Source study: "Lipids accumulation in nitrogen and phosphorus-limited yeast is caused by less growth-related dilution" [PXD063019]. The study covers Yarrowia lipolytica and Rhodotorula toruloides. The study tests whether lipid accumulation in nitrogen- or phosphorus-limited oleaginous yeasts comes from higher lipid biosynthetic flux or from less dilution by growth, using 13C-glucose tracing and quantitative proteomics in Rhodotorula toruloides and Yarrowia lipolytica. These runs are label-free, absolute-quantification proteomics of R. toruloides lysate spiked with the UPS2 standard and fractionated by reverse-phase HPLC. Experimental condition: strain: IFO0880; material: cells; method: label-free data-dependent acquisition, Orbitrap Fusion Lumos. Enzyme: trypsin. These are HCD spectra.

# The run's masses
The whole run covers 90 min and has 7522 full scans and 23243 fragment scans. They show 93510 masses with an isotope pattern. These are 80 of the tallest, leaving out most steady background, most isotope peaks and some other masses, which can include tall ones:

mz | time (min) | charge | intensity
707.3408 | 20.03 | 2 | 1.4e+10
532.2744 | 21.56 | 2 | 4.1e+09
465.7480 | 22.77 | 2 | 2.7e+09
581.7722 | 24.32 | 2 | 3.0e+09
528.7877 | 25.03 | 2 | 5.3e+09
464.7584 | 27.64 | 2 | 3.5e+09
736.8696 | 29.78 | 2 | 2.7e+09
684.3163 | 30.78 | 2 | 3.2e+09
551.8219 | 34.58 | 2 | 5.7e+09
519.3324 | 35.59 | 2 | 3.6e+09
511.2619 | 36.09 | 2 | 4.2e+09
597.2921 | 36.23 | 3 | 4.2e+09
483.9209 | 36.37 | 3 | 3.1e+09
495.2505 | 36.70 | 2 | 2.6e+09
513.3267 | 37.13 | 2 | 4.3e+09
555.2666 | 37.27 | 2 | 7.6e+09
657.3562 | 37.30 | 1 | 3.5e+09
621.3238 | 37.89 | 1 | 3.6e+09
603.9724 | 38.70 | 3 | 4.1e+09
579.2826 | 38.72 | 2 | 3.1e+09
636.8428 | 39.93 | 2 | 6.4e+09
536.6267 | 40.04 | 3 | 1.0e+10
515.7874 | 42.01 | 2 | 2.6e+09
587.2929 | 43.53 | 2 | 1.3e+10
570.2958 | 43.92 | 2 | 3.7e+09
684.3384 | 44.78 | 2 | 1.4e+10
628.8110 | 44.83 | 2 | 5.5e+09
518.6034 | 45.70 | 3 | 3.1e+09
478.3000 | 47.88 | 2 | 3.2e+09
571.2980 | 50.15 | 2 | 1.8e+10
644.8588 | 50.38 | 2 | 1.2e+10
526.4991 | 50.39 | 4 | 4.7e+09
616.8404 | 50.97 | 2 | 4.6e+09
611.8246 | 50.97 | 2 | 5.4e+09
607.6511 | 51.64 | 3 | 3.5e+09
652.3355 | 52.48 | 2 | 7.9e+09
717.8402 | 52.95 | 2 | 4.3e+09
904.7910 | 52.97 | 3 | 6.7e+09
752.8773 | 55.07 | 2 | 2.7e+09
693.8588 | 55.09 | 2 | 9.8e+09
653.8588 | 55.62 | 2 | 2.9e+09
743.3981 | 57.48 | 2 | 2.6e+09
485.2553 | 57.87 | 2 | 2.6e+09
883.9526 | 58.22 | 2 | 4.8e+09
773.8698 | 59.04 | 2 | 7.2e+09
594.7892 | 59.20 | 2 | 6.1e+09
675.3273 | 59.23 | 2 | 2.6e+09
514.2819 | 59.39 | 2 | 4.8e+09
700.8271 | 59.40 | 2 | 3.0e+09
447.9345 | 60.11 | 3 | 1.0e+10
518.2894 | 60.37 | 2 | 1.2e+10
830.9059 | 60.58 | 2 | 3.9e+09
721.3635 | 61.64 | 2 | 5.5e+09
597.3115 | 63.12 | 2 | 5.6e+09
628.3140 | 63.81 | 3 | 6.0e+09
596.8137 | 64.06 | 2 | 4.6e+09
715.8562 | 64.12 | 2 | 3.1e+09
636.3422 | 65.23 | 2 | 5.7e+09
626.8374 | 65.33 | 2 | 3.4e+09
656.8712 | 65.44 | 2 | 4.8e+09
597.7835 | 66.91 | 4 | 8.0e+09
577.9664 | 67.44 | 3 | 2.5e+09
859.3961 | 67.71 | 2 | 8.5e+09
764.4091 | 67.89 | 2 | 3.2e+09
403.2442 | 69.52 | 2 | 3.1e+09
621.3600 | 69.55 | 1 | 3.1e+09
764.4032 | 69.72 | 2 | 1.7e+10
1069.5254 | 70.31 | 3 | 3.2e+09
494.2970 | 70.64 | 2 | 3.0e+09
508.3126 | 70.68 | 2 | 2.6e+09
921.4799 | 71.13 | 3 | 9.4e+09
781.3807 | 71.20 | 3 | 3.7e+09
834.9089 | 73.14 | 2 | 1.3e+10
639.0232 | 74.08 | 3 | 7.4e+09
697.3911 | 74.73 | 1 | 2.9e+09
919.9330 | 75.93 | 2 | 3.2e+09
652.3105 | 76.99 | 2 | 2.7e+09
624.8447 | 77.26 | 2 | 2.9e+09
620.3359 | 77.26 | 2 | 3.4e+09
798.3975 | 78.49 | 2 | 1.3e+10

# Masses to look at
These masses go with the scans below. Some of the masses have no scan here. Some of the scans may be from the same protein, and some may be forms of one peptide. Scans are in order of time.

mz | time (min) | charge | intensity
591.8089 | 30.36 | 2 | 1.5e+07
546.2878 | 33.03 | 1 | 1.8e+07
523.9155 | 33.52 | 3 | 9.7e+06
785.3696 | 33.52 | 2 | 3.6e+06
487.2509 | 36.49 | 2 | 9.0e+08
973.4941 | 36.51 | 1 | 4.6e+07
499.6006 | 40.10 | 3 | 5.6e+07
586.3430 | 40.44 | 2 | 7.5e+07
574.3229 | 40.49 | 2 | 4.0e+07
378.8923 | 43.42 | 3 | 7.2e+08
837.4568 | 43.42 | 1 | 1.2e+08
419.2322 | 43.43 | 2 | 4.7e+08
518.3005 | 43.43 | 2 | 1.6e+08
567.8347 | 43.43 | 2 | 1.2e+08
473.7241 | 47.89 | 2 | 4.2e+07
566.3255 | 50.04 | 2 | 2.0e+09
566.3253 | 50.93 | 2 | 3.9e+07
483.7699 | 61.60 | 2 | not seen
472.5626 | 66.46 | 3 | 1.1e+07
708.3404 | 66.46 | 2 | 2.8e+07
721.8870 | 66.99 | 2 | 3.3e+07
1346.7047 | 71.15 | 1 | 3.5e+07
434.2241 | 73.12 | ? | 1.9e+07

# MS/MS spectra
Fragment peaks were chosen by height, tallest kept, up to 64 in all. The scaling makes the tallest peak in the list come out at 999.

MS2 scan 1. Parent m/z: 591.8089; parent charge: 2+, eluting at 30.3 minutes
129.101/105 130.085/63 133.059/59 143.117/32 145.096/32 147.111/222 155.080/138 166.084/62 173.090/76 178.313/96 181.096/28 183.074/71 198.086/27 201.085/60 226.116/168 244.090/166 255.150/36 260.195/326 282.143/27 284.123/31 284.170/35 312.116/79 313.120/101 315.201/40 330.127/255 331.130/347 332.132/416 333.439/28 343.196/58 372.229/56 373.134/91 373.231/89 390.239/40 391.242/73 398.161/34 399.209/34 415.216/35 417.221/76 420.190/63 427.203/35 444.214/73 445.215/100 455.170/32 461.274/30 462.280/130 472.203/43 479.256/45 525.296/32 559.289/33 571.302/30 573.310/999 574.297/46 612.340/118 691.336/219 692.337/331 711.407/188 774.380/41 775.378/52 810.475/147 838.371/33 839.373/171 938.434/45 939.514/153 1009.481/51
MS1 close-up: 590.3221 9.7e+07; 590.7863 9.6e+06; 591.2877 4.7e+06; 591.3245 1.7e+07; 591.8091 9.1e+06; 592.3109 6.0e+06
ID: DQEVVSLQHK
ID confidence: 0.99
Protein: Tropomyosin (AAT19DRAFT_8733, A0A2T0AI24)
Marked peaks: 129.101 (y(1)-H2O), 130.085 (y(1)-NH3), 147.111 (y(1)), 244.090 (b(2)), 284.170 (y(2)), 373.134 (b(3)), 455.170 (b(4)-NH3), 472.203 (b(4)), 612.340 (y(5)), 711.407 (y(6)), 810.475 (y(7)), 939.514 (y(8))

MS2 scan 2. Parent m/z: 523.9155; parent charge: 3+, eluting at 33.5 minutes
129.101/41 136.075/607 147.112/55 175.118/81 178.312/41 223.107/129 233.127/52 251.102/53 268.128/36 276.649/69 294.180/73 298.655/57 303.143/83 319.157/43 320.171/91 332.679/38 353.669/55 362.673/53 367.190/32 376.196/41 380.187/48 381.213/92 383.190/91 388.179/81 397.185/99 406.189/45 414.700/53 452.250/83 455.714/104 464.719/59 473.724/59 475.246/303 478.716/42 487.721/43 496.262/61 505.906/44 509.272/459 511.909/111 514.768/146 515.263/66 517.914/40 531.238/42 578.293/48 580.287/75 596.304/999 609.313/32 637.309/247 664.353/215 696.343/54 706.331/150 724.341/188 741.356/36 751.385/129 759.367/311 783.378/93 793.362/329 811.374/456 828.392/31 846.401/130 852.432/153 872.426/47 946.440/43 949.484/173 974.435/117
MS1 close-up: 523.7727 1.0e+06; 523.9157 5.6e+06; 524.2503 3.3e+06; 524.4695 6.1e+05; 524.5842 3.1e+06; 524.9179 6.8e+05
ID: YRPYGSSYSGASFK
ID confidence: 0.99
Protein: T-cell immunomodulatory protein TIP C2 domain-containing protein (FGENESH: predicted gene_7.96, A0A0K3CH51)
Marked peaks: 129.101 (y(1)-H2O), 136.075 (imm Y), 147.112 (y(1)), 223.107 (internal-SY-CO), 251.102 (internal-SY), 294.180 (y(2)), 298.655 (y(6)++), 303.143 (b(2)-NH3), 319.157 (b(5)++), 320.171 (b(2)), 353.669 (b(6)-H2O++), 362.673 (b(6)++), 380.187 (y(7)++), 381.213 (y(3)), 397.185 (b(7)-H2O++), 406.189 (b(7)++), 414.700 (y(8)-H2O++), 452.250 (y(4)), 478.716 (b(8)-H2O++), 487.721 (b(8)++), 509.272 (y(5)), 517.914 (parent-H2O+++), 531.238 (b(9)++), 578.293 (y(6)-H2O), 580.287 (b(4)), 596.304 (y(6)), 609.313 (a(5)), 637.309 (b(5)), 696.343 (a(6)), 706.331 (b(6)-H2O), 724.341 (b(6)), 741.356 (y(7)-H2O), 759.367 (y(7)), 783.378 (a(7)), 793.362 (b(7)-H2O), 811.374 (b(7)), 828.392 (y(8)-H2O), 846.401 (y(8)), 946.440 (a(8)), 974.435 (b(8))

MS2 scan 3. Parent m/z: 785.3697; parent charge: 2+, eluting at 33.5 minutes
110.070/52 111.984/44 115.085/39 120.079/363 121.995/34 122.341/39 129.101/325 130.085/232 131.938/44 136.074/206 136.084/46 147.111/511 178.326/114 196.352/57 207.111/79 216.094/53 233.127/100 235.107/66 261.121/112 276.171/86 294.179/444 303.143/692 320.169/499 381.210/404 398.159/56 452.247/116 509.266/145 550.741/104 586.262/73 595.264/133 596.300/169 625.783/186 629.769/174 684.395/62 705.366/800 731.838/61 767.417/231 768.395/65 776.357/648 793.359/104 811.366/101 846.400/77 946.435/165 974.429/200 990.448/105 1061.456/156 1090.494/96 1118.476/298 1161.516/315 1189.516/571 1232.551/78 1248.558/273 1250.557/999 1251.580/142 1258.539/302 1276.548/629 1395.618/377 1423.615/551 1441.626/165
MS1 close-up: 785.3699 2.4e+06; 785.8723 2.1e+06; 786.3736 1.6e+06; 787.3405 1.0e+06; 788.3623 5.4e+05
The same neutral mass as scan 2, at another charge and at about the same time. The peaks in common include scan 2's b(8), y(1), y(2), y(3), y(4), y(5), y(6) and y(8).
ID: YRPYGSSYSGASFK
ID confidence: 0.99
Protein: T-cell immunomodulatory protein TIP C2 domain-containing protein (FGENESH: predicted gene_7.96, A0A0K3CH51)
Marked peaks: 120.079 (imm F), 129.101 (y(1)-H2O), 130.085 (y(1)-NH3), 136.074 (imm Y), 147.111 (y(1)), 207.111 (internal-SF-CO), 216.094 (internal-SGA), 233.127 (internal-PY-CO), 235.107 (internal-SF), 261.121 (internal-PY), 276.171 (y(2)-H2O), 294.179 (y(2)), 303.143 (b(2)-NH3), 320.169 (b(2)), 381.210 (y(3)), 452.247 (y(4)), 509.266 (y(5)), 550.741 (b(10)-H2O++), 586.262 (b(11)-H2O++), 595.264 (b(11)++), 596.300 (y(6)), 625.783 (y(12)++), 629.769 (b(12)-H2O++), 776.357 (parent-H2O++), 793.359 (b(7)-H2O), 811.366 (b(7)), 846.400 (y(8)), 946.435 (a(8)), 974.429 (b(8)), 990.448 (y(10)), 1061.456 (b(9)), 1118.476 (b(10)), 1161.516 (a(11)), 1189.516 (b(11)), 1232.551 (y(12)-H2O), 1248.558 (a(12)), 1250.557 (y(12)), 1258.539 (b(12)-H2O), 1276.548 (b(12)), 1395.618 (a(13)), 1423.615 (b(13))

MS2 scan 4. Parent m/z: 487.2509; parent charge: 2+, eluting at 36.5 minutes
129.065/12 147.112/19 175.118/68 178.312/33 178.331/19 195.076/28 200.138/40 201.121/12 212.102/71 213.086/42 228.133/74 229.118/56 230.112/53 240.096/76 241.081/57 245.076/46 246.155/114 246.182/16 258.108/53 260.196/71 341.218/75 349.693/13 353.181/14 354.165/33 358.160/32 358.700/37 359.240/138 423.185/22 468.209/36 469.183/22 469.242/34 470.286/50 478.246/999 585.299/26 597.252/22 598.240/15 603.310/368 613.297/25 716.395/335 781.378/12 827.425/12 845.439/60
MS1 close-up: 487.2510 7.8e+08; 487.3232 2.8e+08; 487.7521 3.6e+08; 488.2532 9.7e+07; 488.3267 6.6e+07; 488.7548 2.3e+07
ID: QELDELAR
ID confidence: 0.99
Protein: Tropomyosin (AAT19DRAFT_8733, A0A2T0AI24)
Marked peaks: 175.118 (y(1)), 201.121 (internal-LD-CO), 229.118 (internal-LD), 230.112 (a(2)), 240.096 (b(2)-H2O), 241.081 (b(2)-NH3), 245.076 (internal-DE), 246.155 (y(2)), 258.108 (b(2)), 349.693 (y(6)-H2O++), 353.181 (b(3)-H2O), 354.165 (b(3)-NH3), 358.160 (internal-ELD), 358.700 (y(6)++), 359.240 (y(3)), 468.209 (b(4)-H2O), 478.246 (parent-H2O++), 585.299 (y(5)-H2O), 597.252 (b(5)-H2O), 598.240 (b(5)-NH3), 603.310 (y(5)), 716.395 (y(6)), 781.378 (b(7)-H2O), 827.425 (y(7)-H2O), 845.439 (y(7))

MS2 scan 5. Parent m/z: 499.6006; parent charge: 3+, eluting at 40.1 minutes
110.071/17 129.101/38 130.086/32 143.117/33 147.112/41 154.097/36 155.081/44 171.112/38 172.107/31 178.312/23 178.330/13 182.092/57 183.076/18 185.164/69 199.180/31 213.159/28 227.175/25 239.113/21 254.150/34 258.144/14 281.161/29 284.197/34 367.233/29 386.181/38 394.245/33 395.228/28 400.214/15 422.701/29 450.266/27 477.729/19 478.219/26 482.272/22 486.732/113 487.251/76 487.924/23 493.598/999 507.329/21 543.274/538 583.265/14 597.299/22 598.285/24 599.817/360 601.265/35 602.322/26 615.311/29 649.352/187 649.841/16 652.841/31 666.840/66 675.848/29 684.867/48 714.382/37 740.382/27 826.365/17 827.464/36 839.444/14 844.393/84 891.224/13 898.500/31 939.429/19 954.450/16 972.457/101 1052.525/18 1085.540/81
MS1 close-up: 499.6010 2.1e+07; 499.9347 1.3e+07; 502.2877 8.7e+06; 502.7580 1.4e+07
ID: QAVILQSRPC[Nethylmaleimide]EK
ID confidence: 0.99
Protein: T-cell immunomodulatory protein TIP C2 domain-containing protein (FGENESH: predicted gene_7.96, A0A0K3CH51)
Marked peaks: 129.101 (y(1)-H2O), 130.086 (y(1)-NH3), 143.117 (internal-AV-CO), 147.112 (y(1)), 171.112 (internal-AV), 172.107 (a(2)), 182.092 (b(2)-H2O), 183.076 (b(2)-NH3), 185.164 (internal-VI-CO), 199.180 (internal-IL-CO), 213.159 (internal-VI), 227.175 (internal-IL), 258.144 (y(2)-H2O), 281.161 (b(3)-H2O), 284.197 (internal-AVI), 394.245 (b(4)-H2O), 395.228 (b(4)-NH3), 400.214 (y(9)+++), 422.701 (y(6)++), 477.729 (y(7)-H2O++), 478.219 (y(7)-NH3++), 486.732 (y(7)++), 493.598 (parent-H2O+++), 507.329 (b(5)-H2O), 543.274 (y(8)++), 599.817 (y(9)++), 601.265 (y(4)), 602.322 (b(10)-H2O++), 649.352 (y(10)++), 666.840 (b(11)-H2O++), 675.848 (b(11)++), 684.867 (y(11)++), 844.393 (y(6)), 954.450 (y(7)-H2O), 972.457 (y(7)), 1085.540 (y(8))

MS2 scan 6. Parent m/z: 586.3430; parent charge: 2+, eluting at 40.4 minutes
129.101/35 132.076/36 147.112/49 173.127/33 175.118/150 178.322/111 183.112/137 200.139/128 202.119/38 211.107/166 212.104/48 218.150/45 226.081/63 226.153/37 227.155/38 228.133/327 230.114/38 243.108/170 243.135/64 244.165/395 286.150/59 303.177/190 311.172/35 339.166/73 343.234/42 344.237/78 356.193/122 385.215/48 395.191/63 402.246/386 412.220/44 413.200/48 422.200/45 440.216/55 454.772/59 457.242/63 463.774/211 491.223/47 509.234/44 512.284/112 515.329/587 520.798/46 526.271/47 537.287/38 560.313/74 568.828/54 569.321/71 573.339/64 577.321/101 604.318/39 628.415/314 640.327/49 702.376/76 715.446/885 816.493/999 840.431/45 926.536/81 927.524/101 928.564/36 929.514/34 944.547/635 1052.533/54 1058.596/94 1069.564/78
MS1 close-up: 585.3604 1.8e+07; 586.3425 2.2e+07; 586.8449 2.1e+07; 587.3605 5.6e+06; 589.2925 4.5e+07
ID: LNQTSIIVQR
ID confidence: 0.99
Protein: Cytochrome c oxidase subunit 2 (FGENESH: predicted gene_4.2, A0A0K3CCV0)
Marked peaks: 175.118 (y(1)), 200.139 (a(2)), 202.119 (internal-QT-CO), 211.107 (b(2)-NH3), 212.104 (internal-QT-H2O), 228.133 (b(2)), 230.114 (internal-QT), 243.108 (internal-NQ), 286.150 (y(2)-NH3), 303.177 (y(2)), 339.166 (b(3)-NH3), 356.193 (b(3)), 385.215 (y(3)-NH3), 402.246 (y(3)), 440.216 (b(4)-NH3), 457.242 (b(4)), 463.774 (y(8)-H2O++), 515.329 (y(4)), 520.798 (y(9)-H2O++), 628.415 (y(5)), 640.327 (b(6)-NH3), 715.446 (y(6)), 816.493 (y(7)), 926.536 (y(8)-H2O), 927.524 (y(8)-NH3), 944.547 (y(8)), 1058.596 (y(9))

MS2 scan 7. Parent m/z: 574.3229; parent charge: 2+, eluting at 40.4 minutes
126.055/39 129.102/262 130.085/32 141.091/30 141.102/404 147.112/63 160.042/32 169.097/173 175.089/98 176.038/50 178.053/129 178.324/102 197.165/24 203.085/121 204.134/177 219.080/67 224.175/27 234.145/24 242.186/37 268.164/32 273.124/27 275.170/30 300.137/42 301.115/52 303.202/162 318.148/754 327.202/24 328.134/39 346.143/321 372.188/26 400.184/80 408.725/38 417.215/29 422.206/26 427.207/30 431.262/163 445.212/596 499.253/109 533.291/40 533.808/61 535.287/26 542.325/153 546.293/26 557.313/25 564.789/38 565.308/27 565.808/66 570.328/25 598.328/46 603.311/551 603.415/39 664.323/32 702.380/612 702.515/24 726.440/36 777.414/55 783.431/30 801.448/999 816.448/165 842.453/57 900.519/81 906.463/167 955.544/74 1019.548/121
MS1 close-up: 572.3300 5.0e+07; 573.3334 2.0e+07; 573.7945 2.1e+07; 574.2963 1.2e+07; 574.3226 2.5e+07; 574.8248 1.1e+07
ID: KLELELM[Oxidation]QK
ID confidence: 0.99
Protein: Tropomyosin (AAT19DRAFT_8733, A0A2T0AI24)
Marked peaks: 129.102 (y(1)-H2O), 130.085 (y(1)-NH3), 147.112 (y(1)), 224.175 (b(2)-H2O), 234.145 (b(4)-NH3++), 242.186 (b(2)), 275.170 (y(2)), 422.206 (y(3)), 445.212 (y(7)-NH3++), 535.287 (y(4)), 542.325 (parent-CH4SO++), 565.308 (parent-H2O++), 565.808 (parent-NH3++), 664.323 (y(5)), 726.440 (b(6)), 777.414 (y(6)), 906.463 (y(7)), 955.544 (y(8)-CH4SO), 1019.548 (y(8))

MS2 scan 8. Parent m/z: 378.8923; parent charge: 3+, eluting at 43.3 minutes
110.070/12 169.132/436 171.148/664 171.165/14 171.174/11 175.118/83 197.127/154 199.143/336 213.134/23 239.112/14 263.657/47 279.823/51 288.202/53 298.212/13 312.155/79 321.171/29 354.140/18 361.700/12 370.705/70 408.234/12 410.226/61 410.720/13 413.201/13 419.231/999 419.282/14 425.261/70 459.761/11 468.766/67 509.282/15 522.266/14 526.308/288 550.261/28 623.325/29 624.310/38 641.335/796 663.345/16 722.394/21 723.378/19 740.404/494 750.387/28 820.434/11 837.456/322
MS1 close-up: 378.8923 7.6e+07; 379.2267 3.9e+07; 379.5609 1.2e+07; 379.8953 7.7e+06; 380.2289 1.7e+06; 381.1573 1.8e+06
ID: VVVPVDTHIR
ID confidence: 0.99
Protein: Cytochrome c oxidase subunit 2 (FGENESH: predicted gene_4.2, A0A0K3CCV0)
Marked peaks: 110.070 (imm H), 169.132 (internal-VP-CO), 171.148 (a(2)), 175.118 (y(1)), 197.127 (internal-VP), 199.143 (b(2)), 213.134 (y(3)++), 239.112 (internal-TH), 263.657 (y(4)++), 279.823 (y(7)+++), 288.202 (y(2)), 298.212 (b(3)), 312.155 (internal-PVD), 321.171 (y(5)++), 354.140 (internal-DTH), 361.700 (y(6)-H2O++), 370.705 (y(6)++), 408.234 (y(3)-NH3), 410.226 (y(7)-H2O++), 410.720 (y(7)-NH3++), 413.201 (internal-PVDT), 419.231 (y(7)++), 425.261 (y(3)), 459.761 (y(8)-H2O++), 468.766 (y(8)++), 509.282 (y(4)-NH3), 526.308 (y(4)), 550.261 (internal-PVDTH), 623.325 (y(5)-H2O), 624.310 (y(5)-NH3), 641.335 (y(5)), 663.345 (internal-PVDTHI), 722.394 (y(6)-H2O), 723.378 (y(6)-NH3), 740.404 (y(6)), 820.434 (y(7)-NH3), 837.456 (y(7))

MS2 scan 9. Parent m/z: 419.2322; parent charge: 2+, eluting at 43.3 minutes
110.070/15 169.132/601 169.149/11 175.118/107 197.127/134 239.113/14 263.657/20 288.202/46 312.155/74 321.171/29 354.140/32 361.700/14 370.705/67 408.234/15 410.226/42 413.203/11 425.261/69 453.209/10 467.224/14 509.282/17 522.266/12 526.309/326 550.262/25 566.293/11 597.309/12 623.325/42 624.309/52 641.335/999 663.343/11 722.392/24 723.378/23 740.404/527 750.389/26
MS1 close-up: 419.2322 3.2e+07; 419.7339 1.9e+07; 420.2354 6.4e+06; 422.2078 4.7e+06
Against scan 8, the neutral mass is about 297.21 Da lighter. The two peak together, so the shorter may have broken off the longer in the ion source. Shared peaks include that scan's y(2), y(3), y(4), y(4)++, y(5), y(5)++, y(6) and y(6)++.
ID: PVDTHIR
ID confidence: 0.99
Protein: Cytochrome c oxidase subunit 2 (FGENESH: predicted gene_4.2, A0A0K3CCV0)
Marked peaks: 110.070 (imm H), 169.132 (a(2)), 175.118 (y(1)), 197.127 (b(2)), 239.113 (internal-TH), 263.657 (y(4)++), 288.202 (y(2)), 312.155 (b(3)), 321.171 (y(5)++), 354.140 (internal-DTH), 361.700 (y(6)-H2O++), 370.705 (y(6)++), 408.234 (y(3)-NH3), 410.226 (parent-H2O++), 413.203 (b(4)), 425.261 (y(3)), 453.209 (internal-VDTH), 467.224 (internal-DTHI), 509.282 (y(4)-NH3), 522.266 (a(5)), 526.309 (y(4)), 550.262 (b(5)), 623.325 (y(5)-H2O), 624.309 (y(5)-NH3), 641.335 (y(5)), 663.343 (b(6)), 722.392 (y(6)-H2O), 723.378 (y(6)-NH3), 740.404 (y(6))

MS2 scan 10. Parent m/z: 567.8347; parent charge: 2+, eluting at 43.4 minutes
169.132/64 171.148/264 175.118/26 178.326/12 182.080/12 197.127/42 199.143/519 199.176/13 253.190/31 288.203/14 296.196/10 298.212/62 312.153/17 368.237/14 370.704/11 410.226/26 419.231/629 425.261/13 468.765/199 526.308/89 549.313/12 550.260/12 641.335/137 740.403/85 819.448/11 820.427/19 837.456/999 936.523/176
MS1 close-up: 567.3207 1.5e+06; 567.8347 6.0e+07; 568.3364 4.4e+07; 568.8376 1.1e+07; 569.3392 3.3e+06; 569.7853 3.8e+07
The same neutral mass as scan 8, in a different charge state and at about the same time. Shared peaks include that scan's y(3), y(4), y(5), y(6), y(6)++, y(7), y(7)++ and y(8)++.
ID: VVVPVDTHIR
ID confidence: 0.99
Protein: Cytochrome c oxidase subunit 2 (FGENESH: predicted gene_4.2, A0A0K3CCV0)
Marked peaks: 169.132 (internal-VP-CO), 171.148 (a(2)), 175.118 (y(1)), 197.127 (internal-VP), 199.143 (b(2)), 288.203 (y(2)), 296.196 (internal-VVP), 298.212 (b(3)), 312.153 (internal-PVD), 370.704 (y(6)++), 410.226 (y(7)-H2O++), 419.231 (y(7)++), 425.261 (y(3)), 468.765 (y(8)++), 526.308 (y(4)), 550.260 (internal-PVDTH), 641.335 (y(5)), 740.403 (y(6)), 819.448 (y(7)-H2O), 820.427 (y(7)-NH3), 837.456 (y(7)), 936.523 (y(8))

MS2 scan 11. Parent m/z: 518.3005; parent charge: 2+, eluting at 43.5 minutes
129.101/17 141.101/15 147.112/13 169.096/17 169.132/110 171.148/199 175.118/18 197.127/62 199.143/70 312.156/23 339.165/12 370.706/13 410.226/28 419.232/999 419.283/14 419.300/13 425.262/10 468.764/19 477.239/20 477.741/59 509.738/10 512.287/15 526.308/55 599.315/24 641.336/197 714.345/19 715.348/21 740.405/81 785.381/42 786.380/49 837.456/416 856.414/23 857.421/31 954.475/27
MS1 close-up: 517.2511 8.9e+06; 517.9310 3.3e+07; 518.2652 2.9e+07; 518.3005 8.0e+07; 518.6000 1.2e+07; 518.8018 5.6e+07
Relative to scan 10, the neutral mass is about 99.07 Da lighter. The two peak together, so the shorter may have broken off the longer in the ion source. Recurring here: that scan's y(3), y(4), y(5), y(6), y(6)++, y(7), y(7)++ and y(8)++.
ID: VVPVDTHIR
ID confidence: 0.99
Protein: Cytochrome c oxidase subunit 2 (FGENESH: predicted gene_4.2, A0A0K3CCV0)
Marked peaks: 169.132 (internal-VP-CO), 171.148 (a(2)), 175.118 (y(1)), 197.127 (internal-VP), 199.143 (b(2)), 312.156 (internal-PVD), 370.706 (y(6)++), 410.226 (y(7)-H2O++), 419.232 (y(7)++), 425.262 (y(3)), 468.764 (y(8)++), 526.308 (y(4)), 641.336 (y(5)), 740.405 (y(6)), 837.456 (y(7))

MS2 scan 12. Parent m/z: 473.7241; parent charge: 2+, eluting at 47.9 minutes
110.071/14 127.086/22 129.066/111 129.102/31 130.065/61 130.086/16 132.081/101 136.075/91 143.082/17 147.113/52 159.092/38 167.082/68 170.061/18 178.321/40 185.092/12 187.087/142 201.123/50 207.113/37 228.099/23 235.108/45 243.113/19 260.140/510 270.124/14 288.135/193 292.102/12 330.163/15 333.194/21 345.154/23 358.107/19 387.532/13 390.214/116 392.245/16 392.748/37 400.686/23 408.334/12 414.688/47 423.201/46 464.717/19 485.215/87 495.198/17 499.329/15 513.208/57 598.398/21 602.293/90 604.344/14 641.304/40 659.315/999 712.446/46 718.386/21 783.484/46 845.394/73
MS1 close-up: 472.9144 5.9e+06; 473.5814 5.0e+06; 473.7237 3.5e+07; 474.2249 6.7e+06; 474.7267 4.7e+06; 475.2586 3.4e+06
ID: TWGPDGWK
ID confidence: 0.99
Protein: Chitin synthase (FGENESH: predicted gene_11.58, A0A0K3CR72)
Marked peaks: 129.102 (y(1)-H2O), 130.086 (y(1)-NH3), 147.113 (y(1)), 159.092 (imm W), 260.140 (a(2)), 270.124 (b(2)-H2O), 288.135 (b(2)), 330.163 (y(6)++), 333.194 (y(2)), 345.154 (b(3)), 390.214 (y(3)), 414.688 (y(7)-NH3++), 423.201 (y(7)++), 464.717 (parent-H2O++), 602.293 (y(5)), 641.304 (y(6)-H2O), 659.315 (y(6)), 845.394 (y(7))

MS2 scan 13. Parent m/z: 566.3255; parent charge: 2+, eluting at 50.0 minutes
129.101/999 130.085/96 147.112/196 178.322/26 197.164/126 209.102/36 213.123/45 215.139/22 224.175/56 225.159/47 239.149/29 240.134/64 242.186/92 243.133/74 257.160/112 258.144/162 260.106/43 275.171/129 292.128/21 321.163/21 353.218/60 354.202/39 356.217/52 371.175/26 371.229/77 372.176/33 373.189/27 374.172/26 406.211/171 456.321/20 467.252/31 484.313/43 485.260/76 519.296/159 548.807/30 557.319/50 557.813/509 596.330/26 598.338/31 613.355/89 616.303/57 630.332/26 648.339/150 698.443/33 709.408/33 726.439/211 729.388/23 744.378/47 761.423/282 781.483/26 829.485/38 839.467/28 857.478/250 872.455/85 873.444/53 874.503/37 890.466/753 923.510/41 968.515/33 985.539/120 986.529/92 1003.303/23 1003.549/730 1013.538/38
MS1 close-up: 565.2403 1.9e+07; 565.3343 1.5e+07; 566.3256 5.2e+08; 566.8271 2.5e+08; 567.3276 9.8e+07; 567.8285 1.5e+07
Against scan 7, this peptide measures about 15.99 Da lighter. Recurring here: scan 7's b(2), b(6), y(1) and y(2). Moved by the same mass: scan 7's y(3) to 406.211, y(4) to 519.296, y(5) to 648.339, y(6) to 761.423, y(7) to 890.466.
ID: KLELELMQK
ID confidence: 0.99
Protein: Tropomyosin (AAT19DRAFT_8733, A0A2T0AI24)
Marked peaks: 129.101 (y(1)-H2O), 130.085 (y(1)-NH3), 147.112 (y(1)), 215.139 (internal-LE-CO), 224.175 (b(2)-H2O), 225.159 (b(2)-NH3), 242.186 (b(2)), 243.133 (internal-LE), 257.160 (y(2)-H2O), 258.144 (y(2)-NH3), 260.106 (internal-MQ), 275.171 (y(2)), 353.218 (b(3)-H2O), 354.202 (b(3)-NH3), 356.217 (internal-LEL), 371.229 (b(3)), 372.176 (internal-ELE), 373.189 (internal-LMQ), 374.172 (internal-ELM), 406.211 (y(3)), 456.321 (a(4)), 484.313 (b(4)), 485.260 (internal-LELE), 519.296 (y(4)), 557.319 (parent-H2O++), 557.813 (parent-NH3++), 596.330 (b(5)-NH3), 613.355 (b(5)), 630.332 (y(5)-H2O), 648.339 (y(5)), 698.443 (a(6)), 709.408 (b(6)-NH3), 726.439 (b(6)), 761.423 (y(6)), 829.485 (a(7)), 839.467 (b(7)-H2O), 857.478 (b(7)), 872.455 (y(7)-H2O), 873.444 (y(7)-NH3), 890.466 (y(7)), 968.515 (b(8)-NH3), 985.539 (b(8)), 986.529 (y(8)-NH3), 1003.549 (y(8))

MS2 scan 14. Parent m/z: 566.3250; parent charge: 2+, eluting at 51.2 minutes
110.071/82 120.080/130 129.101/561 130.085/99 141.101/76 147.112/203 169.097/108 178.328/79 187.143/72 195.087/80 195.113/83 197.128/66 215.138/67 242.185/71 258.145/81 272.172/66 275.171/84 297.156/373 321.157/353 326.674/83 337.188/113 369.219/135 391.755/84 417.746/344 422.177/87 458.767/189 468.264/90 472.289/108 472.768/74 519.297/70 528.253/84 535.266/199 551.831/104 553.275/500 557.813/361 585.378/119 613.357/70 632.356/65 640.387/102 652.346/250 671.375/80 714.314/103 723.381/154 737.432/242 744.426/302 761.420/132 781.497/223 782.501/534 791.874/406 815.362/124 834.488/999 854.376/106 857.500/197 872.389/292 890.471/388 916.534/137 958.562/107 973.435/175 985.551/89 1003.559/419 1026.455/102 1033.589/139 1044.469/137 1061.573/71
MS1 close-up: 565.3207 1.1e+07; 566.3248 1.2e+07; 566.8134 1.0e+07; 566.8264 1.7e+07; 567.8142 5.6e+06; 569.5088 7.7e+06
Same precursor as scan 13. The peaks in common include scan 13's b(5), b(8), y(1), y(2), y(4), y(6), y(7) and y(8).
ID: KLELELMQK
ID confidence: 0.99
Protein: Tropomyosin (AAT19DRAFT_8733, A0A2T0AI24)
Marked peaks: 129.101 (y(1)-H2O), 130.085 (y(1)-NH3), 147.112 (y(1)), 242.185 (b(2)), 258.145 (y(2)-NH3), 275.171 (y(2)), 519.297 (y(4)), 557.813 (parent-NH3++), 613.357 (b(5)), 761.420 (y(6)), 890.471 (y(7)), 985.551 (b(8)), 1003.559 (y(8))

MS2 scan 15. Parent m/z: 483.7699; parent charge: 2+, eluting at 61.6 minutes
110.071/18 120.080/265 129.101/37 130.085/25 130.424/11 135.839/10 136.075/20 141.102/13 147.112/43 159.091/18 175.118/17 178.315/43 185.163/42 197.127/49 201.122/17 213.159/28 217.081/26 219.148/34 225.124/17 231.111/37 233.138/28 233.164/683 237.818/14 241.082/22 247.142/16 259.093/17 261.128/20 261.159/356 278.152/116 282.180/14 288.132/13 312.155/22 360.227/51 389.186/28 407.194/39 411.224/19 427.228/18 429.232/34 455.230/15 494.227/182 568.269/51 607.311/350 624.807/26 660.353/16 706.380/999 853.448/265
ID: LFVISEMK
ID confidence: 0.99
Protein: BY PROTMAP: gi|472584917|gb|EMS22492.1| quinone oxidoreductase [Rhodosporidium toruloides NP11] gi|647400947|emb|CDR46817.1| RHTO0S13e02190g1_1 [Rhodosporidium toruloides] (FGENESH: predicted gene_16.148, A0A0K3CVC2)
Marked peaks: 120.080 (imm F), 129.101 (y(1)-H2O), 130.085 (y(1)-NH3), 147.112 (y(1)), 185.163 (internal-VI-CO), 201.122 (internal-IS), 213.159 (internal-VI), 217.081 (internal-SE), 219.148 (internal-FV-CO), 233.164 (a(2)), 247.142 (internal-FV), 261.128 (y(2)-NH3), 261.159 (b(2)), 278.152 (y(2)), 360.227 (b(3)), 389.186 (y(3)-H2O), 407.194 (y(3)), 427.228 (y(7)++), 429.232 (internal-VISE), 494.227 (y(4)), 607.311 (y(5)), 706.380 (y(6)), 853.448 (y(7))

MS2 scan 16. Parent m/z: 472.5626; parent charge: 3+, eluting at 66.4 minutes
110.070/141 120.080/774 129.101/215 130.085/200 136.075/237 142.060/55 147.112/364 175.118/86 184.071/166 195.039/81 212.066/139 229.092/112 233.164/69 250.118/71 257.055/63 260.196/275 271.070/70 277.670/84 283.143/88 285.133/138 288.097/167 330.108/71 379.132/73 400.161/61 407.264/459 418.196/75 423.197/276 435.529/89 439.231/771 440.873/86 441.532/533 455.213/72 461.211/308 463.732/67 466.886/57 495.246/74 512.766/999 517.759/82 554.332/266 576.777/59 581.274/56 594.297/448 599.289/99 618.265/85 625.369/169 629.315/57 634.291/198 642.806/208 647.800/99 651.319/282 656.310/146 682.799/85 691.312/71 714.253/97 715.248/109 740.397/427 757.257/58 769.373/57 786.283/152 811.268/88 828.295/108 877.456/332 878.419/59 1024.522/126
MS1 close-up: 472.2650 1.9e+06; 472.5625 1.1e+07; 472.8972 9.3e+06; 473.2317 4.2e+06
ID: NNYFHDAFFLK
ID confidence: 0.99
Protein: T-cell immunomodulatory protein TIP C2 domain-containing protein (FGENESH: predicted gene_7.96, A0A0K3CH51)
Marked peaks: 110.070 (imm H), 120.080 (imm F), 129.101 (y(1)-H2O), 130.085 (y(1)-NH3), 136.075 (imm Y), 147.112 (y(1)), 212.066 (b(2)-NH3), 229.092 (b(2)), 260.196 (y(2)), 277.670 (y(4)++), 285.133 (internal-FH), 400.161 (internal-FHD), 407.264 (y(3)), 439.231 (y(7)++), 466.886 (parent-NH3+++), 512.766 (y(8)++), 554.332 (y(4)), 594.297 (y(9)++), 625.369 (y(5)), 642.806 (y(10)-NH3++), 651.319 (y(10)++), 740.397 (y(6)), 877.456 (y(7)), 1024.522 (y(8))

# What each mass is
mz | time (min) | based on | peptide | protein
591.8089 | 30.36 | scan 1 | DQEVVSLQHK | Tropomyosin (A0A2T0AI24)
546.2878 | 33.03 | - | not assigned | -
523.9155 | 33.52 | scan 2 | YRPYGSSYSGASFK | T-cell immunomodulatory protein TIP C2 domain-containing protein (A0A0K3CH51)
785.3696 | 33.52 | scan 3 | YRPYGSSYSGASFK | T-cell immunomodulatory protein TIP C2 domain-containing protein (A0A0K3CH51)
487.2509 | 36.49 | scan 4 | QELDELAR | Tropomyosin (A0A2T0AI24)
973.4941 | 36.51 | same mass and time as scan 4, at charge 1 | QELDELAR | Tropomyosin (A0A2T0AI24)
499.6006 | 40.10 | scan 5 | QAVILQSRPC[Nethylmaleimide]EK | T-cell immunomodulatory protein TIP C2 domain-containing protein (A0A0K3CH51)
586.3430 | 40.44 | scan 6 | LNQTSIIVQR | Cytochrome c oxidase subunit 2 (A0A0K3CCV0)
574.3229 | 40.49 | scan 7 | KLELELM[Oxidation]QK | Tropomyosin (A0A2T0AI24)
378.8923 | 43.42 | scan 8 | VVVPVDTHIR | Cytochrome c oxidase subunit 2 (A0A0K3CCV0)
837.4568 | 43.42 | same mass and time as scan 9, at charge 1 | PVDTHIR | Cytochrome c oxidase subunit 2 (A0A0K3CCV0)
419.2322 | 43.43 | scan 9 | PVDTHIR | Cytochrome c oxidase subunit 2 (A0A0K3CCV0)
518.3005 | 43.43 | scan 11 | VVPVDTHIR | Cytochrome c oxidase subunit 2 (A0A0K3CCV0)
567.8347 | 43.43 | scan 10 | VVVPVDTHIR | Cytochrome c oxidase subunit 2 (A0A0K3CCV0)
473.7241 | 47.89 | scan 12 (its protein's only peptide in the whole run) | TWGPDGWK | Chitin synthase (A0A0K3CR72) (rests on one peptide)
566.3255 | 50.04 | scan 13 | KLELELMQK | Tropomyosin (A0A2T0AI24)
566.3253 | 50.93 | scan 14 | KLELELMQK | Tropomyosin (A0A2T0AI24)
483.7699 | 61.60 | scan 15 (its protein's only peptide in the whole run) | LFVISEMK | BY PROTMAP: gi|472584917|gb|EMS22492.1| quinone oxidoreductase [Rhodosporidium toruloides NP11] gi|647400947|emb|CDR46817.1| RHTO0S13e02190g1_1 [Rhodosporidium toruloides] (A0A0K3CVC2) (rests on one peptide)
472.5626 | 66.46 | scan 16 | NNYFHDAFFLK | T-cell immunomodulatory protein TIP C2 domain-containing protein (A0A0K3CH51)
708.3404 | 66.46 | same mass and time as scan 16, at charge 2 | NNYFHDAFFLK | T-cell immunomodulatory protein TIP C2 domain-containing protein (A0A0K3CH51)
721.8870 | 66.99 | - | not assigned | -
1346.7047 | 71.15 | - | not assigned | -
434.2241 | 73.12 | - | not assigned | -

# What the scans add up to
- Scans 1, 4, 7, 13 and 14: 3 peptides of Tropomyosin (AAT19DRAFT_8733, A0A2T0AI24). These scans cover residues 31-49 and 149-156 of its 161 residues.
- Scans 2, 3, 5 and 16: 3 peptides of T-cell immunomodulatory protein TIP C2 domain-containing protein (FGENESH: predicted gene_7.96, A0A0K3CH51). These scans cover residues 412-423, 489-499 and 521-534 of its 676 residues.
- Scans 6, 8, 9, 10 and 11: 4 peptides of Cytochrome c oxidase subunit 2 (FGENESH: predicted gene_4.2, A0A0K3CCV0). These scans cover residues 131-140 and 168-177 of its 188 residues.